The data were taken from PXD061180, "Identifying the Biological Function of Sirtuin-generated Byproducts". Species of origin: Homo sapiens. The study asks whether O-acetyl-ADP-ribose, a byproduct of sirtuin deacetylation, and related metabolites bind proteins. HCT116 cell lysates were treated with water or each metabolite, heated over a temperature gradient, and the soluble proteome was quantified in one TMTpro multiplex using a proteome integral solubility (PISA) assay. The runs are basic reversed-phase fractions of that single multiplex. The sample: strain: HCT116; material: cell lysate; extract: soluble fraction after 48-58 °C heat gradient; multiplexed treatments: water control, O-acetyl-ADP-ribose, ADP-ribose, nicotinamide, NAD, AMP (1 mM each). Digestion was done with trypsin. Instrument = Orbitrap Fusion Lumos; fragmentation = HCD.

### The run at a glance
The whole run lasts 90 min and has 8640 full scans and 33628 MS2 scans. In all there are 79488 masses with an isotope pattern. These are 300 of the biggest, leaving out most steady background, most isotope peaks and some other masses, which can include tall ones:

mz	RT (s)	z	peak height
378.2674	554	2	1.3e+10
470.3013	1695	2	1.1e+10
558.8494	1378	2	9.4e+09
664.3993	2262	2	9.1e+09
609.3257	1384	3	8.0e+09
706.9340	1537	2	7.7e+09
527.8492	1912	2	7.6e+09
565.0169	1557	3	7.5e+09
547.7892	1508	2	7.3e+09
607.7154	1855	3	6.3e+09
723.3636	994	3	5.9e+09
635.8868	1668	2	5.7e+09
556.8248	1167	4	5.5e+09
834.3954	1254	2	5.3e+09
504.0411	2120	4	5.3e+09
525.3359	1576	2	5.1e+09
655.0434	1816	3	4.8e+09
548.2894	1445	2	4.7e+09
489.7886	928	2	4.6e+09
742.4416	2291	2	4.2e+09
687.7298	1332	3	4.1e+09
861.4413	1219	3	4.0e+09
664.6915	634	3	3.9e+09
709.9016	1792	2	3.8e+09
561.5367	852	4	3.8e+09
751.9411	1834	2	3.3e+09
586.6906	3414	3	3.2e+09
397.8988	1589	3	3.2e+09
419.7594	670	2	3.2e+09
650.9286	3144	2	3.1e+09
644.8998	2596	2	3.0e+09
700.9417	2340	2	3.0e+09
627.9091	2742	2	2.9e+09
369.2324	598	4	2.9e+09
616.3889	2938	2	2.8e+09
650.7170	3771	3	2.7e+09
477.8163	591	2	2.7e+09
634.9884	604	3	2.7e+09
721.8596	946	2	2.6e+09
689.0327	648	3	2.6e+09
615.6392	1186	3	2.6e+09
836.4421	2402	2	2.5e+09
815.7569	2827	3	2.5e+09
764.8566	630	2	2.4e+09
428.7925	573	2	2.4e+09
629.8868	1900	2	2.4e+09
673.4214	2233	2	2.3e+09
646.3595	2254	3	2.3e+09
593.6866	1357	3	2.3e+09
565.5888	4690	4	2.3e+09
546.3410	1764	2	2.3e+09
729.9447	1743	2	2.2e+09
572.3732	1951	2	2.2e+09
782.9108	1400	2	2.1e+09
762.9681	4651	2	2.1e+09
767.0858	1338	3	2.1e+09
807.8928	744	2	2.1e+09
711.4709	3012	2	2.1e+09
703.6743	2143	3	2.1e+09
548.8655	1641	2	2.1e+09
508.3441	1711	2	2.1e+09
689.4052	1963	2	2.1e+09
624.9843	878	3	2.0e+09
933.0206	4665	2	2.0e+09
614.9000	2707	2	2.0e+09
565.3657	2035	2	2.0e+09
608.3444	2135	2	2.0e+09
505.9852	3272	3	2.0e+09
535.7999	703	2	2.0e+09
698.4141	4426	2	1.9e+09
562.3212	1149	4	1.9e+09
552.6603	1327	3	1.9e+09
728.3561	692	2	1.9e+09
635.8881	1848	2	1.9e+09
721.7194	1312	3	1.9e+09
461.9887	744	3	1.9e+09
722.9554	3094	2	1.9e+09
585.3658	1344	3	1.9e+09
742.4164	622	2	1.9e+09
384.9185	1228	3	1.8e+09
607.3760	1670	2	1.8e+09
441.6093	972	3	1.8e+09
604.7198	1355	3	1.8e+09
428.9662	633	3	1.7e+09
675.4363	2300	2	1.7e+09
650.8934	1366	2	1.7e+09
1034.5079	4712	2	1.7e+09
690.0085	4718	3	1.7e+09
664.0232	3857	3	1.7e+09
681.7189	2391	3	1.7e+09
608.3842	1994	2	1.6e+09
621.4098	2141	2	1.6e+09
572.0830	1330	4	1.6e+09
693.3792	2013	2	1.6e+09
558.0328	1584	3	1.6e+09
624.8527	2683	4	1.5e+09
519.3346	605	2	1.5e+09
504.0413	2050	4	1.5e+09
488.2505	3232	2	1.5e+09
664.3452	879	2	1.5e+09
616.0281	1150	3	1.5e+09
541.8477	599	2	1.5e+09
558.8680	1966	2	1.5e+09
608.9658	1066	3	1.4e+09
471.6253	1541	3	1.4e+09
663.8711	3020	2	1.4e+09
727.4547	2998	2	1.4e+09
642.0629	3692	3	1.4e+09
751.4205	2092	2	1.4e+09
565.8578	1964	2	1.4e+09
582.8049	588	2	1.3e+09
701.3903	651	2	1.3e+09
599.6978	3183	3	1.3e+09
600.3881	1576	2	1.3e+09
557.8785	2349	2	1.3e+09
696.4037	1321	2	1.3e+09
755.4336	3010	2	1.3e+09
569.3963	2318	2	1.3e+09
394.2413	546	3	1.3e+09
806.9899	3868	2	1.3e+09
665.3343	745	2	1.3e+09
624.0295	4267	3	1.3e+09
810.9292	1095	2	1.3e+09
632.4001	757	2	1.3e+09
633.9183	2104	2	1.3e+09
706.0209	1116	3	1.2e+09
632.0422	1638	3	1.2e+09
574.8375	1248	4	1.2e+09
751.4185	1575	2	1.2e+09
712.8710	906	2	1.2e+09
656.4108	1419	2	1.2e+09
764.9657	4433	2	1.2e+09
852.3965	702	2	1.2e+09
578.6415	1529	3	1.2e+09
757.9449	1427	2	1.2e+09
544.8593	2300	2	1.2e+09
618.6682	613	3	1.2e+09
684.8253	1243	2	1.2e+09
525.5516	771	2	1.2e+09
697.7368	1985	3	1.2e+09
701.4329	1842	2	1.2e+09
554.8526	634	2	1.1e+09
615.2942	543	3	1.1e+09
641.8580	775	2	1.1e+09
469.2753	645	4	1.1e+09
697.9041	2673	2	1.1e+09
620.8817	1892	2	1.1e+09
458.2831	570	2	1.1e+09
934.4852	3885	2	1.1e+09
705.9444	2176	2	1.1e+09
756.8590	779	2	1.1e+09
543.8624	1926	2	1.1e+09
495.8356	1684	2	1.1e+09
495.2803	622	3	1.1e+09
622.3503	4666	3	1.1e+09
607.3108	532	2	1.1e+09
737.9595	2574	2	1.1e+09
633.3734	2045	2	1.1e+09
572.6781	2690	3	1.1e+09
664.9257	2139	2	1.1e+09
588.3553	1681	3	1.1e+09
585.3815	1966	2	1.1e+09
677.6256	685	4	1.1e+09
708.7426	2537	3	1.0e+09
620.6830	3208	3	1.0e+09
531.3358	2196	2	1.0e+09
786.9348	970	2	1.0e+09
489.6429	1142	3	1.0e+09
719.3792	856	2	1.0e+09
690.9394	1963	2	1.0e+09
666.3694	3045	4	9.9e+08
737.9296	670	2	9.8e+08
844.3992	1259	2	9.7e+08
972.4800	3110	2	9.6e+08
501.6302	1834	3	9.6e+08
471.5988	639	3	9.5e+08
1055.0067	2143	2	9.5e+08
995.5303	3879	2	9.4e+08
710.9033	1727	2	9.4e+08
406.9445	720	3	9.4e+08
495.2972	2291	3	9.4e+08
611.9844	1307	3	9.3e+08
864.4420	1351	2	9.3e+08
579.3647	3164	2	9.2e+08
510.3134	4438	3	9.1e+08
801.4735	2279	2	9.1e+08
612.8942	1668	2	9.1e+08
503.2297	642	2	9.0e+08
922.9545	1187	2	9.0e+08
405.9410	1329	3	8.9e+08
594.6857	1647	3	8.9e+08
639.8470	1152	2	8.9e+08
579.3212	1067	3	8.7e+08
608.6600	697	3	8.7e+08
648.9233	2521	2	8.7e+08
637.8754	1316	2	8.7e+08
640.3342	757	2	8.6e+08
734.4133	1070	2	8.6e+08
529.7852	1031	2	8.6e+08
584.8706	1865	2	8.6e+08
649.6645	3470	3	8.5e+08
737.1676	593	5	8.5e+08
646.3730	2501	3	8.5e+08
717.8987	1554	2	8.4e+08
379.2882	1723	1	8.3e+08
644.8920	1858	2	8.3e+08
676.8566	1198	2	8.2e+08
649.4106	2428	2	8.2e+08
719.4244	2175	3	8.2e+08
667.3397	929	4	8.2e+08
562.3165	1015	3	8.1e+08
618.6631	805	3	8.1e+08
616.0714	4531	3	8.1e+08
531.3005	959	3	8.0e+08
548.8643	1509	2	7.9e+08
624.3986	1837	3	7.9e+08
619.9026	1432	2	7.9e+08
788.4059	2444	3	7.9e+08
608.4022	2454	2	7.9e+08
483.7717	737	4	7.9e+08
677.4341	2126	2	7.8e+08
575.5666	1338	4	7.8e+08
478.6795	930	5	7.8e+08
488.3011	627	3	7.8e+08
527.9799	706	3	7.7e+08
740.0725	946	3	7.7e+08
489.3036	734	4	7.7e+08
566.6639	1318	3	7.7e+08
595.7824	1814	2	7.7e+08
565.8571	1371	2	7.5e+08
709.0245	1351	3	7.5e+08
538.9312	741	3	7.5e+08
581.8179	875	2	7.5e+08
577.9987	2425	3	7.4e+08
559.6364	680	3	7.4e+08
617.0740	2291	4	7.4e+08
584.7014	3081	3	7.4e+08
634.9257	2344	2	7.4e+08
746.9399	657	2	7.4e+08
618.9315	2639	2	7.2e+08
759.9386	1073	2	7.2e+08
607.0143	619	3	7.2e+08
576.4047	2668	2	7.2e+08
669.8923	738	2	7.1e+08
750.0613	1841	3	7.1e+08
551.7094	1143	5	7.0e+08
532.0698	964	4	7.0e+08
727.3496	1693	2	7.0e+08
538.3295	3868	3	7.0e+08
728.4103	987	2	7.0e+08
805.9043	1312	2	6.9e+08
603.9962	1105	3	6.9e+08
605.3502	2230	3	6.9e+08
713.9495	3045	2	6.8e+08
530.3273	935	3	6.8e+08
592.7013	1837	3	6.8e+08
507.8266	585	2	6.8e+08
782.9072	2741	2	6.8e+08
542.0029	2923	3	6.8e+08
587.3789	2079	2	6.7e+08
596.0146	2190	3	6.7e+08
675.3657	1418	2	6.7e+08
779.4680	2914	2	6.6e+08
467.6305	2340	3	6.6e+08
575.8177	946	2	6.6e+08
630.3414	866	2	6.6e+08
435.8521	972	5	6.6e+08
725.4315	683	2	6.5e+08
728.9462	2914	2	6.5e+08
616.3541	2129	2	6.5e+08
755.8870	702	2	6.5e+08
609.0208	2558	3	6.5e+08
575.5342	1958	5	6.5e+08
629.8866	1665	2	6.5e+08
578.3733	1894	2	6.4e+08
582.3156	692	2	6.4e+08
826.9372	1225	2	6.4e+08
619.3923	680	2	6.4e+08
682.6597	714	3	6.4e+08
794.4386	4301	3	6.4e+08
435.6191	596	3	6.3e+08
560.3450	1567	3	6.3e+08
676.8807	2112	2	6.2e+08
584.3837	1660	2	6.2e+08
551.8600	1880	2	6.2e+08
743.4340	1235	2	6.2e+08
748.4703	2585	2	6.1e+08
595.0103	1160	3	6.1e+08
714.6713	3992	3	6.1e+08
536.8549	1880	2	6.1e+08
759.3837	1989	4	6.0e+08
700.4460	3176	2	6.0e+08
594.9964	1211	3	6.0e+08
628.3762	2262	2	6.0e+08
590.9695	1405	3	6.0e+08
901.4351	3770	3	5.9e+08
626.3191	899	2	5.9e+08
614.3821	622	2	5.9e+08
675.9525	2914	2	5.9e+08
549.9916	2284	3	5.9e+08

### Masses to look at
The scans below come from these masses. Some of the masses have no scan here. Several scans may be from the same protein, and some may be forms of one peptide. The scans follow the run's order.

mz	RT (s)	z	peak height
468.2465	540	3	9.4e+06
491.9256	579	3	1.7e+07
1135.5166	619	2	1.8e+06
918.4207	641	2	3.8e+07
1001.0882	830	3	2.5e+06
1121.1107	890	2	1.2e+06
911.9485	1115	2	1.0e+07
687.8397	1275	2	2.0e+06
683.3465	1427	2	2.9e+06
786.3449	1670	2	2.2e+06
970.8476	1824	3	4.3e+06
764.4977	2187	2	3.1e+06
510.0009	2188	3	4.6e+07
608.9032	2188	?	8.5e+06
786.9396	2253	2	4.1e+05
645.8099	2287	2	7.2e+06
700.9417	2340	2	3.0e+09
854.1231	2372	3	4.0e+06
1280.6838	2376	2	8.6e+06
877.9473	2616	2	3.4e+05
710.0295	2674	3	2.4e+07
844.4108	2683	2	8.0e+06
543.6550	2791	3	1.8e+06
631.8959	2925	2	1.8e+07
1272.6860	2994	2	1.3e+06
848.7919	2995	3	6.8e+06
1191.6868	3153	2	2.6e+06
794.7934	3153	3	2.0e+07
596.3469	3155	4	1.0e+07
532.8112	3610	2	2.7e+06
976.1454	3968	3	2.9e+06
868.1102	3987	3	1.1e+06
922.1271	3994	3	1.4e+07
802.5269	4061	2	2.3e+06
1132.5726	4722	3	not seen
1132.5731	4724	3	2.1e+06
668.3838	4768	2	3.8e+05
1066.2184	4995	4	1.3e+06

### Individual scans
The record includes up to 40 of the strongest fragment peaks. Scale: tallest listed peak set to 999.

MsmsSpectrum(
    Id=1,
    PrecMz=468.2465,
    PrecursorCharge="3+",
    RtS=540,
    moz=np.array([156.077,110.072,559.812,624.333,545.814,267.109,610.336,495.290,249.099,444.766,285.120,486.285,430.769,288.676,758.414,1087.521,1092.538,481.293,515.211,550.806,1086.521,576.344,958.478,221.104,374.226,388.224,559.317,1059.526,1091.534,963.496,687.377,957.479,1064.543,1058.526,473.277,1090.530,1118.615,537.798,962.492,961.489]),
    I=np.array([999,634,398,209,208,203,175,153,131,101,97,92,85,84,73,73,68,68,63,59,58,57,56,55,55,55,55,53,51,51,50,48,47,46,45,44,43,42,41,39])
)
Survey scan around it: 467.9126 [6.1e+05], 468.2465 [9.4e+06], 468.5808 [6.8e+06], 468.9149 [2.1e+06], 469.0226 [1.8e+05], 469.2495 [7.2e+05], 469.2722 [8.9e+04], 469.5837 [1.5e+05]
Best match: [TMTpro]-RDQALTEEH (0.99)
Protein: Alpha-actinin-1 (ACTN1, P12814)
Peak labels:
ion	m/z
y1	156.077
y2	285.120
y4	515.211
b2	576.344
b2(2+)	288.676
b4(2+)	388.224
b5(2+)	444.766
b6(2+)	495.290
b7	1118.615
b7(2+)	559.812
b8(2+)	624.333
y2-H2O	267.109
b2-NH3	559.317
b3-NH3	687.377
b4-NH3	758.414
b6-H2O(2+)	486.285
b7-H2O(2+)	550.806
immonium H	110.072

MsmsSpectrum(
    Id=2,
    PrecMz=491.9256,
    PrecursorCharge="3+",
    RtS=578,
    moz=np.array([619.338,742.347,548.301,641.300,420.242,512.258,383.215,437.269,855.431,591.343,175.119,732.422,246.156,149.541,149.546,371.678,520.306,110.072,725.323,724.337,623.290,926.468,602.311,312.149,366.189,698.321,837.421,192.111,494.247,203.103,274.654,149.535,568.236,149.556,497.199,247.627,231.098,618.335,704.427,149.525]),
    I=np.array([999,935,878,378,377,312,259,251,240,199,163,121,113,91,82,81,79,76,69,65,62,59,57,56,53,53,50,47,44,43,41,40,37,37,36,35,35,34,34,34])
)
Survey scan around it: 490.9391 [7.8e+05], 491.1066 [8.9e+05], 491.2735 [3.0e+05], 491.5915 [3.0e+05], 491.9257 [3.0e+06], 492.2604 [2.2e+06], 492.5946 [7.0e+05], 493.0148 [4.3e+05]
Best match: [TMTpro]-DQALTEEHAR (0.99)
Protein: Alpha-actinin-1 (ACTN1, P12814)
Peak labels:
ion	m/z
y1	175.119
y2	246.156
y3	383.215
y3(2+)	192.111
y4	512.258
y5	641.300
y6	742.347
y6(2+)	371.678
y7	855.431
y8	926.468
b1	420.242
b2	548.301
b3	619.338
b4	732.422
y3-NH3	366.189
y4-H2O	494.247
y4-H2O(2+)	247.627
y5-H2O	623.290
y5-H2O(2+)	312.149
y6-H2O	724.337
y6-NH3	725.323
y7-H2O	837.421
b3-NH3	602.311
a2	520.306
a3	591.343
a4	704.427
int(TE-CO)	203.103
int(TE)	231.098
int(TEEH)	497.199
immonium H	110.072

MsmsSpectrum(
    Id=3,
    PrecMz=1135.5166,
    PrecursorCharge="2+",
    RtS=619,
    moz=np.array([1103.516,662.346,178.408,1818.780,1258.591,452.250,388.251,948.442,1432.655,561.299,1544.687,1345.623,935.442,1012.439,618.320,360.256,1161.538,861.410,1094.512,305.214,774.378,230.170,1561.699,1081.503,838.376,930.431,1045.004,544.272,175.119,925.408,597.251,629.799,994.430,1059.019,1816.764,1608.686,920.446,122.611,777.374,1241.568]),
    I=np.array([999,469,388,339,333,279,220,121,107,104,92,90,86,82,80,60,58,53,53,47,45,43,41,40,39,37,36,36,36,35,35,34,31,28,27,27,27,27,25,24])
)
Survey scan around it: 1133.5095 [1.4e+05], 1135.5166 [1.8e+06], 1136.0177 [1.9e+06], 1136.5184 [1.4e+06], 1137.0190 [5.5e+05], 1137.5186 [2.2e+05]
Best match: [TMTpro]-M[Oxidation]PC[Carbamidomethyl]ESSPPESADTPTSTR (0.99)
Protein: Proliferation marker protein Ki-67 (MKI67, P46013)
Peak labels:
ion	m/z
y1	175.119
y5	561.299
y6	662.346
y7	777.374
y9	935.442
y11	1161.538
y12	1258.591
y12(2+)	629.799
y13	1345.623
y14	1432.655
y15	1561.699
y17	1818.780
b1	452.250
b4	838.376
b5	925.408
b6	1012.439
b12	1608.686
y5-NH3	544.272
y12-NH3	1241.568
b4-CH4SO	774.378
b5-CH4SO	861.410
b6-CH4SO	948.442
b6-H2O	994.430
b12-CH4SO	1544.687
precursor-CH4SO(2+)	1103.516
int(PPESAD)	597.251
intact tag	305.214

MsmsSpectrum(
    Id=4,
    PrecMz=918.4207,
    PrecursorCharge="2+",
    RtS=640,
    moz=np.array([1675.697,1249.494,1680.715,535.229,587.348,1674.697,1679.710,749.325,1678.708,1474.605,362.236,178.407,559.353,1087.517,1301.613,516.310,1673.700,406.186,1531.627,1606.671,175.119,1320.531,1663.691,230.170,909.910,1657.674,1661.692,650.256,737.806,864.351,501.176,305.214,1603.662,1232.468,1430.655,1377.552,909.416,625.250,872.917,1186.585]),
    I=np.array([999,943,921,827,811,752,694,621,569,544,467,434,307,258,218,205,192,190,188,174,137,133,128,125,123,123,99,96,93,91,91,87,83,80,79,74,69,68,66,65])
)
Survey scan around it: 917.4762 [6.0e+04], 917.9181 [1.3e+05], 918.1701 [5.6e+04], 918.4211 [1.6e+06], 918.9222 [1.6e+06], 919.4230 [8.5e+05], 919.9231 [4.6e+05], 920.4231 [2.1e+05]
Best match: [TMTpro]-GPGAPC[Carbamidomethyl]QDVDEC[Carbamidomethyl]AR (0.99)
Protein: Latent-transforming growth factor beta-binding protein 4 (LTBP4, Q8N2S1)
Peak labels:
ion	m/z
y1	175.119
y3	406.186
y4	535.229
y5	650.256
y6	749.325
y7	864.351
y10	1249.494
y10(2+)	625.250
y11	1320.531
y12	1377.552
y13	1474.605
y13(2+)	737.806
b1	362.236
b3	516.310
b4	587.348
b8	1087.517
b9	1186.585
b10	1301.613
b11	1430.655
y10-NH3	1232.468
a4	559.353
precursor-H2O(2+)	909.416
precursor-NH3(2+)	909.910
int(PC[Carbamidomethyl]QD)	501.176
intact tag	305.214

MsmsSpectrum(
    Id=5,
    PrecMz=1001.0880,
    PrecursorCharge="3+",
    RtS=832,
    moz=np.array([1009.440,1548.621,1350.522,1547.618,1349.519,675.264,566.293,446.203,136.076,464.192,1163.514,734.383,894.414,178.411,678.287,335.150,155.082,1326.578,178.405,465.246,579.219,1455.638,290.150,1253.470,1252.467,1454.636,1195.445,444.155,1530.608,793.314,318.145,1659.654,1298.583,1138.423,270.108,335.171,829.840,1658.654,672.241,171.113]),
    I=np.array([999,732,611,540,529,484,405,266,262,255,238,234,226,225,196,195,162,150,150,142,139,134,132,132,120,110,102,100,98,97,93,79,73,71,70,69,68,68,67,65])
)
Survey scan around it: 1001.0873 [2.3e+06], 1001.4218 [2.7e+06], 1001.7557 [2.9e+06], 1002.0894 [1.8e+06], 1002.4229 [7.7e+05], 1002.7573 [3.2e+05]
Best match: [TMTpro]-C[Carbamidomethyl]TPAC[Carbamidomethyl]DPGYQPTPGGGC[Carbamidomethyl]QDVDEC[Carbamidomethyl]R (0.99)
Protein: Latent-transforming growth factor beta-binding protein 4 (LTBP4, Q8N2S1)
Peak labels:
ion	m/z
y2	335.150
y3	464.192
y4	579.219
y5	678.287
y6	793.314
y9	1138.423
y10	1195.445
y11	1252.467
y12	1349.519
y12(2+)	675.264
y14	1547.618
b1	465.246
b2	566.293
b4	734.383
b5	894.414
b6	1009.440
b8	1163.514
b9	1326.578
b10	1454.636
y14-NH3	1530.608
y15-NH3	1658.654
a9	1298.583
int(PG)	155.082
int(DPG)	270.108
int(PGY)	318.145
int(PAC[Carbamidomethyl]D)	444.155
int(PGYQ)	446.203
immonium Y	136.076
y11+i	1253.470
y12+i	1350.522
b10+i	1455.638
y14+i	1548.621
y15-NH3+i	1659.654

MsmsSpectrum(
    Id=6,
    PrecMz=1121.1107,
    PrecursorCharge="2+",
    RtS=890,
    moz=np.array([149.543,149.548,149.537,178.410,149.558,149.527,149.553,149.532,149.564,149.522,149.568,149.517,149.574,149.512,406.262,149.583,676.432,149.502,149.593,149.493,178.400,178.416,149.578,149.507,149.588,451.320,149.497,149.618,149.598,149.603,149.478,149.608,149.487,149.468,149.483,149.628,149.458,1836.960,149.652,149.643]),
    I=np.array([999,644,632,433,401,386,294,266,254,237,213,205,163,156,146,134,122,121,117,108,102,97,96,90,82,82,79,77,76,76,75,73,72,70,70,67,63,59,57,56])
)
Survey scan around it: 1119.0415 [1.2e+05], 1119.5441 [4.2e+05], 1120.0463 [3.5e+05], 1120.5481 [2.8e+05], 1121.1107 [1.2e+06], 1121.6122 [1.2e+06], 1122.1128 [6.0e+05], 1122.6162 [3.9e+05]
Best match: [TMTpro]-TPVQYSQQQNSPQK[TMTpro] (0.60)
Protein: Proliferation marker protein Ki-67 (MKI67, P46013), if the peptide is right
Peak labels:
ion	m/z
y1	451.320
y3	676.432
b1	406.262

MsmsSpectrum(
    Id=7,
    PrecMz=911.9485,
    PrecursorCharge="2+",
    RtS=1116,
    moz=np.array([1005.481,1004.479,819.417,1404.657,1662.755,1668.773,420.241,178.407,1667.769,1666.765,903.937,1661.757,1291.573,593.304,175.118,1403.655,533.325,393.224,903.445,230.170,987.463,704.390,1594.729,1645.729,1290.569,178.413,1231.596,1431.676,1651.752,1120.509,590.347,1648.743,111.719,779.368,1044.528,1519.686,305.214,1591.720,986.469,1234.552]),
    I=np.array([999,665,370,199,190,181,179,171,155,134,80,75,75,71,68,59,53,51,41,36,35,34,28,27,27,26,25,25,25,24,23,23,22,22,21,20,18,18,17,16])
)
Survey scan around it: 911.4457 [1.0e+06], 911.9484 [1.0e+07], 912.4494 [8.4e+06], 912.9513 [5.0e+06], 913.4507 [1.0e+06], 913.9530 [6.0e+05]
Best match: [TMTpro]-DIGNDPQGEAEFAR (0.99)
Protein: Alpha-actinin-1 (ACTN1, P12814)
Peak labels:
ion	m/z
y1	175.118
y3	393.224
y5	593.304
y7	779.368
y9	1004.479
y12	1290.569
y13	1403.655
b1	420.241
b2	533.325
b3	590.347
b4	704.390
b5	819.417
b7	1044.528
y9-H2O	986.469
intact tag	305.214

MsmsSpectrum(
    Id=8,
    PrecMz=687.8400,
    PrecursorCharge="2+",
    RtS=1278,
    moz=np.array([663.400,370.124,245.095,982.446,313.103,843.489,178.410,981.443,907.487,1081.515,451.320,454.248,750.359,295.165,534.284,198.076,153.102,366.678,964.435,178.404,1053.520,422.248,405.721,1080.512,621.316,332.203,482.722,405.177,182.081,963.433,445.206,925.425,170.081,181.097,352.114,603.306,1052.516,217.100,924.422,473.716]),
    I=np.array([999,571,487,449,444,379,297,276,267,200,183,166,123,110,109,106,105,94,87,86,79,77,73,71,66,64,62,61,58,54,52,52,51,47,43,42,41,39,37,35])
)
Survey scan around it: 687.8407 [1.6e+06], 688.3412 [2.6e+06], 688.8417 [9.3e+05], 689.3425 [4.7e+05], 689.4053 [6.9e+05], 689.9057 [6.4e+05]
Best match: [TMTpro]-NDSESSGVLY (0.99)
Protein: Cytokine receptor-like factor 3 (CRLF3, Q8IUI8)
Peak labels:
ion	m/z
y1	182.081
y2	295.165
b2	534.284
b3	621.316
b4	750.359
b6	924.422
b7	981.443
b8	1080.512
b3-H2O	603.306
b7-H2O	963.433
a8	1052.516

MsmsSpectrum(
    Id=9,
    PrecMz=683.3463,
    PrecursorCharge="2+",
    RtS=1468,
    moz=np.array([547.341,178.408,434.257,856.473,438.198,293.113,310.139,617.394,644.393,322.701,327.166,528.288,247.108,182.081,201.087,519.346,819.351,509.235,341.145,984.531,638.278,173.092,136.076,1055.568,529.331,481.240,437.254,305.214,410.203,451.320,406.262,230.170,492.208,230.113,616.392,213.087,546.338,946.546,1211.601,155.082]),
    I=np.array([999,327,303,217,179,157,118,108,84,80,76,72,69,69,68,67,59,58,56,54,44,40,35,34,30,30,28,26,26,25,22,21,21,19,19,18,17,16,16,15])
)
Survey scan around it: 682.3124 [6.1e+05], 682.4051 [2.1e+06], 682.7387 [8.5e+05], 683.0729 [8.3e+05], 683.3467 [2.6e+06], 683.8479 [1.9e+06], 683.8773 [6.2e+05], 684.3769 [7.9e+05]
Best match: [TMTpro]-ELPPDQAEY (0.99)
Protein: Alpha-actinin-1 (ACTN1, P12814) (or a close relative)
Peak labels:
ion	m/z
y1	182.081
y7	819.351
b1	434.257
b2	547.341
b3	644.393
b5	856.473
b6	984.531
b7	1055.568
y2-H2O	293.113
y4-H2O	492.208
b2-H2O	529.331
a1	406.262
a2	519.346
int(AE-CO)	173.092
int(AE)	201.087
int(PD)	213.087
int(PPD)	310.139
int(PDQ)	341.145
int(PPDQ)	438.198
int(PPDQA)	509.235
int(PPDQAE)	638.278
immonium Y	136.076
intact tag	305.214

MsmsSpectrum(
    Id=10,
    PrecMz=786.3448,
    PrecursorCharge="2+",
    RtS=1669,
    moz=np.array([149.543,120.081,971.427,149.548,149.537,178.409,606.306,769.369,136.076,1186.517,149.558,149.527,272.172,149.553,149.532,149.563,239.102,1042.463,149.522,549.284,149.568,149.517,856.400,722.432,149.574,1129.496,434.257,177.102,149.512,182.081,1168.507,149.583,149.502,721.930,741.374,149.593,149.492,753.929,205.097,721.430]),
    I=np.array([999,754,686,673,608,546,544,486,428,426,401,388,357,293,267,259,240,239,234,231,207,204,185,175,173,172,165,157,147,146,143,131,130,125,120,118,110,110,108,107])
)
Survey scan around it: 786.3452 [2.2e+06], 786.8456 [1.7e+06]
Best match: [TMTpro]-EDGYSDASGFGY (0.99)
Protein: Latent-transforming growth factor beta-binding protein 4 (LTBP4, Q8N2S1)
Peak labels:
ion	m/z
y1	182.081
y2	239.102
b1	434.257
b2	549.284
b3	606.306
b4	769.369
b5	856.400
b6	971.427
b7	1042.463
b8	1129.496
b9	1186.517
b9-H2O	1168.507
a4	741.374
int(GF-CO)	177.102
int(GF)	205.097
immonium F	120.081
immonium Y	136.076

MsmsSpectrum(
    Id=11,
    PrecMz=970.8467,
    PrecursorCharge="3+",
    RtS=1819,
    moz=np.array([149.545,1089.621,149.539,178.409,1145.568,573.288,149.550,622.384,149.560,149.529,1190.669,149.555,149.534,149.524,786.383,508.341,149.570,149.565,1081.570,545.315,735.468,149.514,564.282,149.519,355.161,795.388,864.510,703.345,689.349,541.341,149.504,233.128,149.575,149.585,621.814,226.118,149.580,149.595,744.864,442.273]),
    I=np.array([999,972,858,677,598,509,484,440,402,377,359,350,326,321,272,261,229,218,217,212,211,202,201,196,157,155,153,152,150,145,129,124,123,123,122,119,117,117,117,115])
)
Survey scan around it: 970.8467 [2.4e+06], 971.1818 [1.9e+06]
Best match: [TMTpro]-HVNM[Oxidation]AGTNPYTTITPQEINGK[TMTpro] (0.99)
Protein: Alpha-actinin-1 (ACTN1, P12814)
Peak labels:
ion	m/z
y2	508.341
y3	622.384
y4	735.468
y5	864.510
y7	1089.621
y7(2+)	545.315
y8	1190.669
b1	442.273
b2	541.341
b8	1145.568
b8(2+)	573.288
b9(2+)	621.814
b10(2+)	703.345
b8-CH4SO	1081.570
b8-H2O(2+)	564.282
b11-H2O(2+)	744.864
b12-H2O(2+)	795.388
int(PQE)	355.161

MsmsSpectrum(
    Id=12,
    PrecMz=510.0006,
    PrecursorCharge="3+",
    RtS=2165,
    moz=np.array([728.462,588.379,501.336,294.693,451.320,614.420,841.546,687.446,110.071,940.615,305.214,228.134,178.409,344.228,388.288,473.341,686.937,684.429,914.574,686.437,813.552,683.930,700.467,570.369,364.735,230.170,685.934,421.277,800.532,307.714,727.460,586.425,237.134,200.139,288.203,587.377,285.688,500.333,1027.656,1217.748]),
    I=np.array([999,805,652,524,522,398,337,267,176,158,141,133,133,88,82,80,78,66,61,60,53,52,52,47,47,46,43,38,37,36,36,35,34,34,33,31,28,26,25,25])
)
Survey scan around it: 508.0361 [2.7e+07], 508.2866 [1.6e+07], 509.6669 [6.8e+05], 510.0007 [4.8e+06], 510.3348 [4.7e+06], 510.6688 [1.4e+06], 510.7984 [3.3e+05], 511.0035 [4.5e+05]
Best match: [TMTpro]-PVINIVHK[TMTpro] (0.99)
Protein: Integrin alpha-3 (ITGA3, P26006)
Peak labels:
ion	m/z
y1	451.320
y2	588.379
y2(2+)	294.693
y3	687.446
y3(2+)	344.228
y4	800.532
y5	914.574
y6	1027.656
b2	501.336
b3	614.420
b4	728.462
b5	841.546
b6	940.615
y2-H2O	570.369
a2	473.341
a3	586.425
a4	700.467
a5	813.552
int(IN-CO)	200.139
int(IN)	228.134
int(VH)	237.134
immonium H	110.071
intact tag	305.214

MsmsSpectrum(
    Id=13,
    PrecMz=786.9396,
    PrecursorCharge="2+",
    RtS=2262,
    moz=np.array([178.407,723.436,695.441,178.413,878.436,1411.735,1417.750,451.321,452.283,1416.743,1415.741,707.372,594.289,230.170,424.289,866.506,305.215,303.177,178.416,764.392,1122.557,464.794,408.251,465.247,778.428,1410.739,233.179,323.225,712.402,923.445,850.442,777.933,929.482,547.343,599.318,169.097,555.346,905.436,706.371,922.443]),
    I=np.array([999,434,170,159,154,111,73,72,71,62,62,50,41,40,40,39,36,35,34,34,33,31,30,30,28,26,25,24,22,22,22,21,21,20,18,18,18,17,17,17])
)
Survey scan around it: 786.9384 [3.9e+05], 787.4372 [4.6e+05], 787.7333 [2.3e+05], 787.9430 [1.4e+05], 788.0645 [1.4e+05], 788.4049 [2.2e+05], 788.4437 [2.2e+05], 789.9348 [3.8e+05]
Best match: [TMTpro]-C[Carbamidomethyl]ELGNPFK[TMTpro] (0.99)
Protein: Integrin alpha-3 (ITGA3, P26006) (or a close relative)
Peak labels:
ion	m/z
y1	451.321
y3	695.441
y5	866.506
b1	465.247
b2	594.289
b3	707.372
b4	764.392
b5	878.436
b7	1122.557
a5	850.442
precursor-H2O(2+)	777.933
precursor-NH3(2+)	778.428
intact tag	305.215

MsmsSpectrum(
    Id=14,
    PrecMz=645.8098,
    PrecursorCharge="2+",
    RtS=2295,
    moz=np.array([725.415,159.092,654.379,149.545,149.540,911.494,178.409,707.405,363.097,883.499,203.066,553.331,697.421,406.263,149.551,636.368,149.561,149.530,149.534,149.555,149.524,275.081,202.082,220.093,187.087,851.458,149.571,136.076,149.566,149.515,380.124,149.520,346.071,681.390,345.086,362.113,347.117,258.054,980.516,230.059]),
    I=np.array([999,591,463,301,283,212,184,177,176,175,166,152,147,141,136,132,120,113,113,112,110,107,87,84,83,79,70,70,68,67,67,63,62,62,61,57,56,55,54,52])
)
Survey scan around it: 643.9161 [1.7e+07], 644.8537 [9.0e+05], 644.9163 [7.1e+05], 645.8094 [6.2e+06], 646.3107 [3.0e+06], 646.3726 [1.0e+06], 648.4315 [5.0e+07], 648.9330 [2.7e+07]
Best match: [TMTpro]-TFTAWC[Carbamidomethyl]NS (0.99)
Protein: Alpha-actinin-1 (ACTN1, P12814) (or a close relative)
Peak labels:
ion	m/z
y2	220.093
y3	380.124
b1	406.263
b2	553.331
b3	654.379
b4	725.415
b5	911.494
y2-H2O	202.082
y2-NH3	203.066
y3-H2O	362.113
y3-NH3	363.097
b3-H2O	636.368
b4-H2O	707.405
a4	697.421
a5	883.499
int(C[Carbamidomethyl]N)	275.081
int(WC[Carbamidomethyl])	347.117
immonium W	159.092

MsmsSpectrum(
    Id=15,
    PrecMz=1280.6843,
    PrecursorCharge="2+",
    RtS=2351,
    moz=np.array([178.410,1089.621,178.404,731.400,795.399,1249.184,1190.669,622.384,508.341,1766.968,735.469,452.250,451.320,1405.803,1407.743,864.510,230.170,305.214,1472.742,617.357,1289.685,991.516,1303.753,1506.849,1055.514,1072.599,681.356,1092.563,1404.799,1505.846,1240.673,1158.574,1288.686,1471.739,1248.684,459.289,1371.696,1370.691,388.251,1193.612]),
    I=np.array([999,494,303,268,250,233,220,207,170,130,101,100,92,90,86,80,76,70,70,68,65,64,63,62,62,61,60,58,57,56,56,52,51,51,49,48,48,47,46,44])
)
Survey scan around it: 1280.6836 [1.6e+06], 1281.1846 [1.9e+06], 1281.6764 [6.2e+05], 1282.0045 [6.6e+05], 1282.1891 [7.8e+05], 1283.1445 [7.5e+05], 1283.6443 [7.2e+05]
Compared with scan 11, the neutral mass is about 350.16 Da lighter. Shared peaks include scan 11's y2, y3, y4, y5, y7 and y8. Moved by the same mass: scan 11's b8 to 795.399 (b5 here).
Best match: [TMTpro]-M[Oxidation]AGTNPYTTITPQEINGK[TMTpro] (0.99)
Protein: Alpha-actinin-1 (ACTN1, P12814)
Peak labels:
ion	m/z
y1	451.320
y2	508.341
y3	622.384
y4	735.469
y5	864.510
y7	1089.621
y8	1190.669
y9	1303.753
y10	1404.799
y11	1505.846
b1	452.250
b4	681.356
b5	795.399
b7	1055.514
b10	1370.691
b11	1471.739
y7-NH3	1072.599
b2-CH4SO	459.289
b4-CH4SO	617.357
b5-CH4SO	731.400
b7-CH4SO	991.516
b8-CH4SO	1092.563
b9-CH4SO	1193.612
b11-CH4SO	1407.743
precursor-CH4SO(2+)	1248.684
intact tag	305.214
b10+i	1371.696
y10+i	1405.803
b11+i	1472.742
y11+i	1506.849

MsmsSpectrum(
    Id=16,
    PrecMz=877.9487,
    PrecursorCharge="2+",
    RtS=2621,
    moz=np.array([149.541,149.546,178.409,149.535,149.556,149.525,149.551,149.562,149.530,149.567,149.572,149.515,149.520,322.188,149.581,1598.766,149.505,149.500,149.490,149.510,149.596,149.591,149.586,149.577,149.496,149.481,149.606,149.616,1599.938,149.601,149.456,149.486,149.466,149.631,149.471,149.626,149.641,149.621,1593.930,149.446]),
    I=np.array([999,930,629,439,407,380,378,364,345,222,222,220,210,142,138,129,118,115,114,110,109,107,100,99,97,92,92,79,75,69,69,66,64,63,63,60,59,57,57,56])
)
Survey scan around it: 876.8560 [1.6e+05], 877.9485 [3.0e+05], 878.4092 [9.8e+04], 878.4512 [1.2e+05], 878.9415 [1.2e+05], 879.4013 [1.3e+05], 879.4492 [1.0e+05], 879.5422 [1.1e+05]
Best match: [TMTpro]-GTQIENIEEDFR (0.50)
Protein: Alpha-actinin-1 (ACTN1, P12814) (or a close relative), if the peptide is right
Peak labels:
ion	m/z
y2	322.188

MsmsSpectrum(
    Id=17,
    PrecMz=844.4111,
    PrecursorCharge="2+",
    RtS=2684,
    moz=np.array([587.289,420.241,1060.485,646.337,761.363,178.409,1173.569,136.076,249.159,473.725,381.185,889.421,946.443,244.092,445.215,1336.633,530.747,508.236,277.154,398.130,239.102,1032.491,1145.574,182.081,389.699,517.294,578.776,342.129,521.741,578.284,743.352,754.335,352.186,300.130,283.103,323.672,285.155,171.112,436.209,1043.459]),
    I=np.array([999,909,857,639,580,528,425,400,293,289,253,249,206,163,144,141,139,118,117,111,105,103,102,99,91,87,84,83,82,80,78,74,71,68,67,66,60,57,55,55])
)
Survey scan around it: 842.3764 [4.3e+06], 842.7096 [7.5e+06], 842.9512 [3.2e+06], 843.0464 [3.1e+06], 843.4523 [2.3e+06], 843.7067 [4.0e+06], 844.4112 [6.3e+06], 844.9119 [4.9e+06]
Best match: [TMTpro]-DPEDQGNLYIGY (0.99)
Protein: Integrin alpha-3 (ITGA3, P26006)
Peak labels:
ion	m/z
y1	182.081
y2	239.102
y3	352.186
b1	420.241
b2	517.294
b3	646.337
b4	761.363
b5	889.421
b6	946.443
b7	1060.485
b8	1173.569
b9	1336.633
b4-H2O	743.352
b7-NH3	1043.459
a7	1032.491
a8	1145.574
int(IG)	171.112
int(DQ)	244.092
int(LY-CO)	249.159
int(LY)	277.154
int(GNL)	285.155
int(QGN)	300.130
int(PED)	342.129
immonium Y	136.076

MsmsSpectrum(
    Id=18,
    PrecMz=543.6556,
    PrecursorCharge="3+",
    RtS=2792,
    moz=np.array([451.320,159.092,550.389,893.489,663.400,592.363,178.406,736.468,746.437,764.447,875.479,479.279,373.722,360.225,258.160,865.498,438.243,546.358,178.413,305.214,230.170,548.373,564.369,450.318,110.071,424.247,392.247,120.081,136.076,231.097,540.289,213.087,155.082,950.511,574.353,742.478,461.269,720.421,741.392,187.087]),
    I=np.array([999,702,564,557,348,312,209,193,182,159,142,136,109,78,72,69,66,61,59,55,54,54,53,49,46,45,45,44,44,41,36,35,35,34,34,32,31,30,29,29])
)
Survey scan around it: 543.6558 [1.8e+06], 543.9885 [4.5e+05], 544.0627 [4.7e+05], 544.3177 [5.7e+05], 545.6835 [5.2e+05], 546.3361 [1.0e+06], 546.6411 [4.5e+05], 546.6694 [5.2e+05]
Best match: [TMTpro]-SSLATEWVK[TMTpro] (0.99)
Protein: Iron-sulfur cluster assembly enzyme ISCU (ISCU, Q9H1K1)
Peak labels:
ion	m/z
y1	451.320
y2	550.389
y3	736.468
b1	392.247
b2	479.279
b3	592.363
b4	663.400
b5	764.447
b6	893.489
y3-NH3(2+)	360.225
b2-H2O	461.269
b3-H2O	574.353
b5-H2O	746.437
b6-H2O	875.479
a3	564.369
a6	865.498
int(TE-H2O)	213.087
int(TE)	231.097
immonium W	159.092
intact tag	305.214

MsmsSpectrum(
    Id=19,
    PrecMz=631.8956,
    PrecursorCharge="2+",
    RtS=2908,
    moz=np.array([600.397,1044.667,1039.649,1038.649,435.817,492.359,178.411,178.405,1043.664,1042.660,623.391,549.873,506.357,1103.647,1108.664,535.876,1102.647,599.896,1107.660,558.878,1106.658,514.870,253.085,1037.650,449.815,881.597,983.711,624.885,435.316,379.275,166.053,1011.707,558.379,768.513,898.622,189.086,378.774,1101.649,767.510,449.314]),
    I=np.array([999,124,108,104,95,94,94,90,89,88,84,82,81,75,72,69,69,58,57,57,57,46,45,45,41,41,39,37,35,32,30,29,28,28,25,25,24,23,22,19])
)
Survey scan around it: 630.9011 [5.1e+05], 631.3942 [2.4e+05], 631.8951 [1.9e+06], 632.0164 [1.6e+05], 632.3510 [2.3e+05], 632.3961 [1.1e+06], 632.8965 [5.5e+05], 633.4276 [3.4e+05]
Best match: [TMTpro]-LRPIIISM[Oxidation] (0.50)
Protein: Integrin alpha-3 (ITGA3, P26006), if the peptide is right
Peak labels:
ion	m/z
y1	166.053
y2	253.085
b5(2+)	449.314
y2-CH4SO	189.086
b4-NH3	767.510
precursor-CH4SO(2+)	599.896
precursor-NH3(2+)	623.391

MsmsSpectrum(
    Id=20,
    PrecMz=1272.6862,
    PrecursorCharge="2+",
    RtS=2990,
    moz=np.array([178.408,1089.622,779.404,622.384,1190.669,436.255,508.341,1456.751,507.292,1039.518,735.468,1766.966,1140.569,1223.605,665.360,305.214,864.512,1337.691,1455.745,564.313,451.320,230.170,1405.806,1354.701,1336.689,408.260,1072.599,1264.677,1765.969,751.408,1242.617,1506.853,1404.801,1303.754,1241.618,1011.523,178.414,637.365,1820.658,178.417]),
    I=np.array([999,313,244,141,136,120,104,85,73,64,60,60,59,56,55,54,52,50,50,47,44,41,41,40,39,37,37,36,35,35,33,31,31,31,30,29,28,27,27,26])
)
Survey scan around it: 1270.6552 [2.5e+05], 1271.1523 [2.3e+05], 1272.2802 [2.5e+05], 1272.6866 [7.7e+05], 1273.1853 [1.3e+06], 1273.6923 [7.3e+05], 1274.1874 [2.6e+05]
Relative to scan 15, this peptide measures about 16.00 Da lighter. Recurring here: that scan's y2, y3, y4, y5, y7, y8, y9 and y10. Moved by the same mass: that scan's b1 to 436.255, b4 to 665.360, b5 to 779.404, b7 to 1039.518, b10 to 1354.701.
Best match: [TMTpro]-MAGTNPYTTITPQEINGK[TMTpro] (0.99)
Protein: Alpha-actinin-1 (ACTN1, P12814)
Peak labels:
ion	m/z
y1	451.320
y2	508.341
y3	622.384
y4	735.468
y5	864.512
y7	1089.622
y8	1190.669
y9	1303.754
y10	1404.801
y13	1765.969
b1	436.255
b2	507.292
b3	564.313
b4	665.360
b5	779.404
b7	1039.518
b8	1140.569
b9	1241.618
b10	1354.701
b11	1455.745
y7-NH3	1072.599
b9-H2O	1223.605
b10-H2O	1336.689
a1	408.260
a4	637.365
a5	751.408
a7	1011.523
intact tag	305.214
b9+i	1242.617
b10-H2O+i	1337.691
y10+i	1405.806
b11+i	1456.751
y13+i	1766.966

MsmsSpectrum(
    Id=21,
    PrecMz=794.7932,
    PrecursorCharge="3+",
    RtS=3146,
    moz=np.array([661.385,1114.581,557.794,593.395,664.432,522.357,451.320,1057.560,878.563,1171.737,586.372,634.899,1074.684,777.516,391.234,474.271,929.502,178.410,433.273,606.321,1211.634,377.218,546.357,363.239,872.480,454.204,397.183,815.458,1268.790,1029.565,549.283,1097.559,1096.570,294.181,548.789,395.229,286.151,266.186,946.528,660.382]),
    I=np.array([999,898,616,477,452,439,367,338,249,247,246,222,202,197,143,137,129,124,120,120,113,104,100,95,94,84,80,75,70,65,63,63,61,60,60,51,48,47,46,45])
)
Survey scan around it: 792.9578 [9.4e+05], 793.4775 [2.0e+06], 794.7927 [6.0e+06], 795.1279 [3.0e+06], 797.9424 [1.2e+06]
Best match: [TMTpro]-QLDPGGGQGPPPVTLAAAK[TMTpro] (0.99)
Protein: Integrin alpha-3 (ITGA3, P26006)
Peak labels:
ion	m/z
y1	451.320
y2	522.357
y3	593.395
y4	664.432
y5	777.516
y6	878.563
y8	1074.684
y9	1171.737
y9(2+)	586.372
y10	1268.790
y10(2+)	634.899
b1	433.273
b2	546.357
b3	661.385
b5	815.458
b6	872.480
b7	929.502
b8	1057.560
b9	1114.581
b10	1211.634
b9-H2O	1096.570
b9-NH3	1097.559
a8	1029.565
int(PPV)	294.181
int(PPPV)	391.234
int(PPVT)	395.229
int(PGGGQ)	397.183
int(PGGGQG)	454.204

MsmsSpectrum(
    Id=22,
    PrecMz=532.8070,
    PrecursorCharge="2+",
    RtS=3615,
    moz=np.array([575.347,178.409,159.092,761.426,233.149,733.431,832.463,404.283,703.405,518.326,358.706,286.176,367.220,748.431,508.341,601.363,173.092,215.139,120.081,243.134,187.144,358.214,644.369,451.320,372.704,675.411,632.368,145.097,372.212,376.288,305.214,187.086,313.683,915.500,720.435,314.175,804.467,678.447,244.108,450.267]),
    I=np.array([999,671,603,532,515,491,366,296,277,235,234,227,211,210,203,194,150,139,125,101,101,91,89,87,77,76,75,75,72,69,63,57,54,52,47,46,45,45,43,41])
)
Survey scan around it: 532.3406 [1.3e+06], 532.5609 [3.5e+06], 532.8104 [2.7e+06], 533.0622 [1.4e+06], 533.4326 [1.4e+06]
Best match: [TMTpro]-VNGWATL (0.95)
Protein: Integrin alpha-3 (ITGA3, P26006)
Peak labels:
ion	m/z
y2	233.149
b1	404.283
b2	518.326
b3	575.347
b4	761.426
b5	832.463
y2-H2O	215.139
y3-H2O	286.176
b6-H2O	915.500
a1	376.288
a4	733.431
a5	804.467
int(AT-CO)	145.097
int(AT)	173.092
int(GW)	244.108
immonium W	159.092
intact tag	305.214

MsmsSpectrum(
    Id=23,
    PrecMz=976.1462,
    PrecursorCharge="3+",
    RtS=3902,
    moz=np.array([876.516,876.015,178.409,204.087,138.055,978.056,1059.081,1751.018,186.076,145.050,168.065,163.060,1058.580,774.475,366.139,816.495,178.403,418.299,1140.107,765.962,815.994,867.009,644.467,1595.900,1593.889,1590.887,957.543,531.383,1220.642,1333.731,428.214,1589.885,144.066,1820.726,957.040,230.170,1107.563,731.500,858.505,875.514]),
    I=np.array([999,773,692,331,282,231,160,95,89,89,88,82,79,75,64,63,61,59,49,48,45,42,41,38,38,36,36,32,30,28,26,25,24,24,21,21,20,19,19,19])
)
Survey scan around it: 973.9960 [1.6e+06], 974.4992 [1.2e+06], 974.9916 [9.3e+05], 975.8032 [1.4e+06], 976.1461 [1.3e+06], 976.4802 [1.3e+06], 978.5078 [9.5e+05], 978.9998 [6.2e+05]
Best match: [TMTpro]-LLLSIN[Glycan:HexNAc2Hex6]VTNTR (0.90)
Protein: Integrin alpha-3 (ITGA3, P26006)
Peak labels:
ion	m/z
b1	418.299
b2	531.383
b3	644.467
b4	731.500
HexNAc fragment oxonium	138.055
HexNAc fragment oxonium	144.066
HexNAc-2H2O oxonium	168.065
HexNAc-H2O oxonium	186.076
HexNAc oxonium	204.087
HexHexNAc oxonium	366.139
Y0(2+)	774.475
Y1(2+)	876.015
Y3(2+)	1058.580
Y5(2+)	1220.642
Y1	1751.018
Y1(2+)+i	876.516
Y3(2+)+i	1059.081

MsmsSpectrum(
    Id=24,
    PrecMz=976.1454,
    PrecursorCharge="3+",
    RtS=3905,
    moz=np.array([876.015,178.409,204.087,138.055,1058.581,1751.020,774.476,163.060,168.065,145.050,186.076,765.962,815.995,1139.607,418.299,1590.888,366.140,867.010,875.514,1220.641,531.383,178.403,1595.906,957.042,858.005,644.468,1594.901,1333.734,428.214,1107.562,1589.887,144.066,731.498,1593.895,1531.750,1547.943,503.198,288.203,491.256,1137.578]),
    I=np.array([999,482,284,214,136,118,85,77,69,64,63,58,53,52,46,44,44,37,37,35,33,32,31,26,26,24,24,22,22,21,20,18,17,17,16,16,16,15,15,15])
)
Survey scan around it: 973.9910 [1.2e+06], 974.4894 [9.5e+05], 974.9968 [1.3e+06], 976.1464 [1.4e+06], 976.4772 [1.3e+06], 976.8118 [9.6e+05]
Best match: [TMTpro]-LLLSIN[Glycan:HexNAc2Hex6]VTNTR (0.90)
Protein: Integrin alpha-3 (ITGA3, P26006)
Peak labels:
ion	m/z
y4	491.256
b1	418.299
b2	531.383
b3	644.468
b4	731.498
HexNAc fragment oxonium	138.055
HexNAc fragment oxonium	144.066
HexNAc-2H2O oxonium	168.065
HexNAc-H2O oxonium	186.076
HexNAc oxonium	204.087
HexHexNAc oxonium	366.140
Y0(2+)	774.476
Y1(2+)	876.015
Y3(2+)	1058.581
Y4(2+)	1139.607
Y5(2+)	1220.641
Y0	1547.943
Y1	1751.020

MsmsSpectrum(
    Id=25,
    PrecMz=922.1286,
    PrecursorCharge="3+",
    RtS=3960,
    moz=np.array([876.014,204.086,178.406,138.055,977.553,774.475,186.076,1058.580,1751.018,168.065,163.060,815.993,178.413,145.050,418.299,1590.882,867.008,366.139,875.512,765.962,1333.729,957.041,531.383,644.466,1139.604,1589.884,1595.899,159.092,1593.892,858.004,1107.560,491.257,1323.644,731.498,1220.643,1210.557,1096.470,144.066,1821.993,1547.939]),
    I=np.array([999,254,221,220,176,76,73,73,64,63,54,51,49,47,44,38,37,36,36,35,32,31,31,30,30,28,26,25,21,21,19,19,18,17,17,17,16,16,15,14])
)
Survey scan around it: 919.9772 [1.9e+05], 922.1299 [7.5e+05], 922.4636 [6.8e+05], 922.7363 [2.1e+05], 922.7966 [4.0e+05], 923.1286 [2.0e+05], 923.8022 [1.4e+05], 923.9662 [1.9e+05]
Best match: [TMTpro]-LLLSIN[Glycan:HexNAc2Hex5]VTNTR (0.90)
Protein: Integrin alpha-3 (ITGA3, P26006)
Peak labels:
ion	m/z
y4	491.257
b1	418.299
b2	531.383
b3	644.466
b4	731.498
HexNAc fragment oxonium	138.055
HexNAc fragment oxonium	144.066
HexNAc-2H2O oxonium	168.065
HexNAc-H2O oxonium	186.076
HexNAc oxonium	204.086
HexHexNAc oxonium	366.139
Y0(2+)	774.475
Y1(2+)	876.014
Y2(2+)	977.553
Y3(2+)	1058.580
Y4(2+)	1139.604
Y5(2+)	1220.643
Y0	1547.939
Y1	1751.018

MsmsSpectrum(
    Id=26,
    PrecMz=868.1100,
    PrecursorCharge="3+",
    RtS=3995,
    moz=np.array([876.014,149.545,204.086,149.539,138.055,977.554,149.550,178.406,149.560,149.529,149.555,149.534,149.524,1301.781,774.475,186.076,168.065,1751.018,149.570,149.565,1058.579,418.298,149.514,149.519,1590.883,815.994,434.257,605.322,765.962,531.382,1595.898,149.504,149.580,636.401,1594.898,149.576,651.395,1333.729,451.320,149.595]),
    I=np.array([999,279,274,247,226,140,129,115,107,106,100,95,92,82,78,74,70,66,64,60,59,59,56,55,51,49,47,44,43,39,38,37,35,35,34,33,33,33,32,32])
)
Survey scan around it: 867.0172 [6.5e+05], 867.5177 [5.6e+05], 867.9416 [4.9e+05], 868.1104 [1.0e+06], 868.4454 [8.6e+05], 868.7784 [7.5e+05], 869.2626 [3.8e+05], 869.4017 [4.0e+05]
Best match: [TMTpro]-LLLSIN[Glycan:HexNAc2Hex4]VTNTR (0.90)
Protein: Integrin alpha-3 (ITGA3, P26006)
Peak labels:
ion	m/z
b1	418.298
b2	531.382
HexNAc fragment oxonium	138.055
HexNAc-2H2O oxonium	168.065
HexNAc-H2O oxonium	186.076
HexNAc oxonium	204.086
Y0(2+)	774.475
Y1(2+)	876.014
Y2(2+)	977.554
Y3(2+)	1058.579
Y1	1751.018

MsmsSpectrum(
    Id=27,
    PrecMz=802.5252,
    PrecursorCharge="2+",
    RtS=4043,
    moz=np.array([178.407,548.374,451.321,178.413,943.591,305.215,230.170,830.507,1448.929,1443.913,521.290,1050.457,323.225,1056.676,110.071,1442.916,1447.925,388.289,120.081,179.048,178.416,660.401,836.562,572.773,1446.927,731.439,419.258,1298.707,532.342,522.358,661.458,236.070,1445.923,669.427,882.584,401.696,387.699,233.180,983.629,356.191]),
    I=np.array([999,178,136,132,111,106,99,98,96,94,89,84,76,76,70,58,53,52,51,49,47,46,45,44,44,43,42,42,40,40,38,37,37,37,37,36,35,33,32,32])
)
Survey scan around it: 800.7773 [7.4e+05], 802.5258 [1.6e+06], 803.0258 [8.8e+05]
Best match: [TMTpro]-NIQAVLLPK[TMTpro] (0.99)
Protein: Histone H2A type 1-A (H2AC1, Q96QV6) (or a close relative)
Peak labels:
ion	m/z
y1	451.321
y2	548.374
y3	661.458
b1	419.258
b2	532.342
b3	660.401
b4	731.439
b5	830.507
b6	943.591
b7	1056.676
intact tag	305.215

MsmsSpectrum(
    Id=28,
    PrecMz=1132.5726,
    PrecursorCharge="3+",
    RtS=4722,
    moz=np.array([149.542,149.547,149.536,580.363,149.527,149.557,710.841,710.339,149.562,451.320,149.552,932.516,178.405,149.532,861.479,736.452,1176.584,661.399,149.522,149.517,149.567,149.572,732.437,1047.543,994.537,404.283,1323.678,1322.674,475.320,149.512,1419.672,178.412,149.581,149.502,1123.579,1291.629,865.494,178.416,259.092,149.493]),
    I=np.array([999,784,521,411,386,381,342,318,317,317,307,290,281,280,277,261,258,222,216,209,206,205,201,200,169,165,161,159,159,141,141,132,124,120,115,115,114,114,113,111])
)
Best match: [TMTpro]-VAWAEADENEEEAVILAQEEEGVEK[TMTpro] (0.99)
Protein: DDRGK domain-containing protein 1 (DDRGK1, Q96HY6)
Peak labels:
ion	m/z
y1	451.320
y2	580.363
y4	736.452
y5	865.494
y6	994.537
y7	1123.579
y9	1322.674
b1	404.283
b2	475.320
b3	661.399
b4	732.437
b5	861.479
b6	932.516
b7	1047.543
b8	1176.584
b10	1419.672
y9+i	1323.678

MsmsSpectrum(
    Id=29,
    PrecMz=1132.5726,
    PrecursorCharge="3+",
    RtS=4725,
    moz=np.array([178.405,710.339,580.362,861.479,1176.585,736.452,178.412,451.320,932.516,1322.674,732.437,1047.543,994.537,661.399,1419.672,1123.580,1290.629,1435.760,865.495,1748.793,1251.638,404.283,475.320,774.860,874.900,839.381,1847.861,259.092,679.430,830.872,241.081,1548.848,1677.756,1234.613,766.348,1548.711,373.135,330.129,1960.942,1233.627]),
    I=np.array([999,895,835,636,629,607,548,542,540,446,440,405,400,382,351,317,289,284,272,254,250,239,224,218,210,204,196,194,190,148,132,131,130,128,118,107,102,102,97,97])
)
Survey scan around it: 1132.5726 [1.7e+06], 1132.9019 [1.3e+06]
Same precursor as scan 28 and at about the same time. Shared peaks include that scan's b10, y1, y2, y4, y5, y6, y7 and y9.
Best match: [TMTpro]-VAWAEADENEEEAVILAQEEEGVEK[TMTpro] (0.99)
Protein: DDRGK domain-containing protein 1 (DDRGK1, Q96HY6)
Peak labels:
ion	m/z
y1	451.320
y2	580.362
y3	679.430
y4	736.452
y5	865.495
y6	994.537
y7	1123.580
y8	1251.638
y9	1322.674
y10	1435.760
y11	1548.848
b1	404.283
b2	475.320
b3	661.399
b4	732.437
b5	861.479
b6	932.516
b7	1047.543
b8	1176.585
b9	1290.629
b10	1419.672
b11	1548.711
b12	1677.756
b13	1748.793
b14	1847.861
b15	1960.942
y8-H2O	1233.627
y8-NH3	1234.613
int(EE-H2O)	241.081
int(EE)	259.092
int(EEA)	330.129
int(ENE)	373.135

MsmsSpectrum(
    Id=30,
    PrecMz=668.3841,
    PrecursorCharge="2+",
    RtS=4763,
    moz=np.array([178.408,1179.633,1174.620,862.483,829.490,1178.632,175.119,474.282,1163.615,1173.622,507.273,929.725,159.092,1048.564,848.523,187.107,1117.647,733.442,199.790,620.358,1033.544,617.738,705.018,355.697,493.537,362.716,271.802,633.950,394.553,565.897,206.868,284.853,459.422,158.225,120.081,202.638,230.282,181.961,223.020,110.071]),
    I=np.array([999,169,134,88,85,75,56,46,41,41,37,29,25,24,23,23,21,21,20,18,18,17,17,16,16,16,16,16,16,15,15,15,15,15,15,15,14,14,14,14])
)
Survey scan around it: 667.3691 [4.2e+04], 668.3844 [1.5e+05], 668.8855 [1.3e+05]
Best match: [TMTpro]-SDLLEWIR (0.99)
Protein: Alpha-actinin-1 (ACTN1, P12814) (or a close relative)
Peak labels:
ion	m/z
y1	175.119
y3	474.282
y6	829.490
b2	507.273
b3	620.358
b4	733.442
b5	862.483
b6	1048.564
immonium W	159.092

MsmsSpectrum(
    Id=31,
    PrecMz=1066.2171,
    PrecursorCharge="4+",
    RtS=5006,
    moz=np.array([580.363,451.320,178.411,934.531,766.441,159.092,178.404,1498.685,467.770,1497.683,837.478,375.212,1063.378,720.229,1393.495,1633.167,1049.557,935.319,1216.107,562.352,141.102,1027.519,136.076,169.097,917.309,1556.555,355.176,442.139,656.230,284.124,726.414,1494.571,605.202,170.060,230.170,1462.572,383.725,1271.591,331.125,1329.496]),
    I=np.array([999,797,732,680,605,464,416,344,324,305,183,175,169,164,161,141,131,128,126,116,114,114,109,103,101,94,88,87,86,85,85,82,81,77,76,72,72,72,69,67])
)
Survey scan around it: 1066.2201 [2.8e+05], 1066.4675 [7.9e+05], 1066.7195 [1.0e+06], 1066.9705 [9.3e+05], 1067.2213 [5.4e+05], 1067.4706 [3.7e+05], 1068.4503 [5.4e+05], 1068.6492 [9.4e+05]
Best match: [Acetyl]-M[Oxidation]DHYDSQQTNDYM[Oxidation]QPEEDWDRDLLLDPAWEK[TMTpro] (0.90)
Protein: Alpha-actinin-1 (ACTN1, P12814)
Peak labels:
ion	m/z
y1	451.320
y2	580.363
y3	766.441
y3(2+)	383.725
y4	837.478
y5	934.531
y5(2+)	467.770
y6	1049.557
y17(2+)	1216.107
b3	442.139
b4	605.202
b5	720.229
b7	935.319
b8	1063.378
b11	1393.495
b12	1556.555
y2-H2O	562.352
y3-NH3(2+)	375.212
b5-CH4SO	656.230
b7-H2O	917.309
b11-CH4SO	1329.496
int(PA-CO)	141.102
int(PA)	169.097
int(DPA)	284.124
int(DSQ)	331.125
int(PAW)	355.176
immonium Y	136.076
immonium W	159.092

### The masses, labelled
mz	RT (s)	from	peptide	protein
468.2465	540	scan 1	[TMTpro]-RDQALTEEH	ACTN1
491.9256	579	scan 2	[TMTpro]-DQALTEEHAR	ACTN1
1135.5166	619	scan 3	[TMTpro]-M[Oxidation]PC[Carbamidomethyl]ESSPPESADTPTSTR	MKI67
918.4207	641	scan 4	[TMTpro]-GPGAPC[Carbamidomethyl]QDVDEC[Carbamidomethyl]AR	LTBP4
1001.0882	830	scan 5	[TMTpro]-C[Carbamidomethyl]TPAC[Carbamidomethyl]DPGYQPTPGGGC[Carbamidomethyl]QDVDEC[Carbamidomethyl]R	LTBP4
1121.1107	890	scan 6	[TMTpro]-TPVQYSQQQNSPQK[TMTpro] (uncertain)	MKI67, if the peptide is right
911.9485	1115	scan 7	[TMTpro]-DIGNDPQGEAEFAR	ACTN1
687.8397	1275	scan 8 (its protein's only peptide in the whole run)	[TMTpro]-NDSESSGVLY	CRLF3 (rests on one peptide)
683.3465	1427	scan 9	[TMTpro]-ELPPDQAEY	ACTN1 (or a close relative)
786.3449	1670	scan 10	[TMTpro]-EDGYSDASGFGY	LTBP4
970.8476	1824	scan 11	[TMTpro]-HVNM[Oxidation]AGTNPYTTITPQEINGK[TMTpro]	ACTN1
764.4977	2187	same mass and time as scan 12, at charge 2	[TMTpro]-PVINIVHK[TMTpro]	ITGA3
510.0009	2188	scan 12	[TMTpro]-PVINIVHK[TMTpro]	ITGA3
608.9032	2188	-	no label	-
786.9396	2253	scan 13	[TMTpro]-C[Carbamidomethyl]ELGNPFK[TMTpro]	ITGA3 (or a close relative)
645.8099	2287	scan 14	[TMTpro]-TFTAWC[Carbamidomethyl]NS	ACTN1 (or a close relative)
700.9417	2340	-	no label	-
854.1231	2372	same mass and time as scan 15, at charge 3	[TMTpro]-M[Oxidation]AGTNPYTTITPQEINGK[TMTpro]	ACTN1
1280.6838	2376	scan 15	[TMTpro]-M[Oxidation]AGTNPYTTITPQEINGK[TMTpro]	ACTN1
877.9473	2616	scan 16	[TMTpro]-GTQIENIEEDFR (uncertain)	ACTN1 (or a close relative), if the peptide is right
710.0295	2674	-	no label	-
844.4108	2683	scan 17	[TMTpro]-DPEDQGNLYIGY	ITGA3
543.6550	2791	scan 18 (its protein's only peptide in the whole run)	[TMTpro]-SSLATEWVK[TMTpro]	ISCU (rests on one peptide)
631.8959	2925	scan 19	[TMTpro]-LRPIIISM[Oxidation] (uncertain)	ITGA3, if the peptide is right
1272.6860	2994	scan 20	[TMTpro]-MAGTNPYTTITPQEINGK[TMTpro]	ACTN1
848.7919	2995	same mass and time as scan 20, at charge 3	[TMTpro]-MAGTNPYTTITPQEINGK[TMTpro]	ACTN1
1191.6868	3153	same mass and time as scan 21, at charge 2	[TMTpro]-QLDPGGGQGPPPVTLAAAK[TMTpro]	ITGA3
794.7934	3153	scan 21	[TMTpro]-QLDPGGGQGPPPVTLAAAK[TMTpro]	ITGA3
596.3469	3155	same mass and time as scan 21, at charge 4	[TMTpro]-QLDPGGGQGPPPVTLAAAK[TMTpro]	ITGA3
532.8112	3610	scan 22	[TMTpro]-VNGWATL	ITGA3
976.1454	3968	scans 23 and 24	[TMTpro]-LLLSIN[Glycan:HexNAc2Hex6]VTNTR	ITGA3
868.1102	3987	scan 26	[TMTpro]-LLLSIN[Glycan:HexNAc2Hex4]VTNTR	ITGA3
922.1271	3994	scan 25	[TMTpro]-LLLSIN[Glycan:HexNAc2Hex5]VTNTR	ITGA3
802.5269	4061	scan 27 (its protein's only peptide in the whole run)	[TMTpro]-NIQAVLLPK[TMTpro]	H2AC1 (or a close relative) (rests on one peptide)
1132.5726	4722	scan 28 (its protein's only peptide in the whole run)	[TMTpro]-VAWAEADENEEEAVILAQEEEGVEK[TMTpro]	DDRGK1 (rests on one peptide)
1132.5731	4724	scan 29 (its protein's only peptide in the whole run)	[TMTpro]-VAWAEADENEEEAVILAQEEEGVEK[TMTpro]	DDRGK1 (rests on one peptide)
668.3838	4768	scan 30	[TMTpro]-SDLLEWIR	ACTN1 (or a close relative)
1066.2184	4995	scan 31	[Acetyl]-M[Oxidation]DHYDSQQTNDYM[Oxidation]QPEEDWDRDLLLDPAWEK[TMTpro]	ACTN1

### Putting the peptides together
- Scans 1, 2, 7, 9, 11, 14, 15, 20, 30 and 31: 9 peptides of Alpha-actinin-1 (ACTN1, P12814). These scans cover residues 1-31, 36-43, 284-291, 583-603, 614-624, 781-794 and 851-859 of its 892 residues. 3 of the peptides could also come from a close relative. Scan 16 may belong here too.
- Scans 4, 5 and 10: 3 peptides of Latent-transforming growth factor beta-binding protein 4 (LTBP4, Q8N2S1). These scans cover residues 277-288, 745-758 and 1031-1054 of its 1624 residues.
- Scans 12, 13, 17, 21, 22, 23, 24, 25 and 26: 6 peptides of Integrin alpha-3 (ITGA3, P26006). These scans cover residues 241-252, 464-471, 651-661, 702-709, 876-894 and 950-956 of its 1051 residues. 1 of the peptides could also come from a close relative. Scan 19 may belong here too.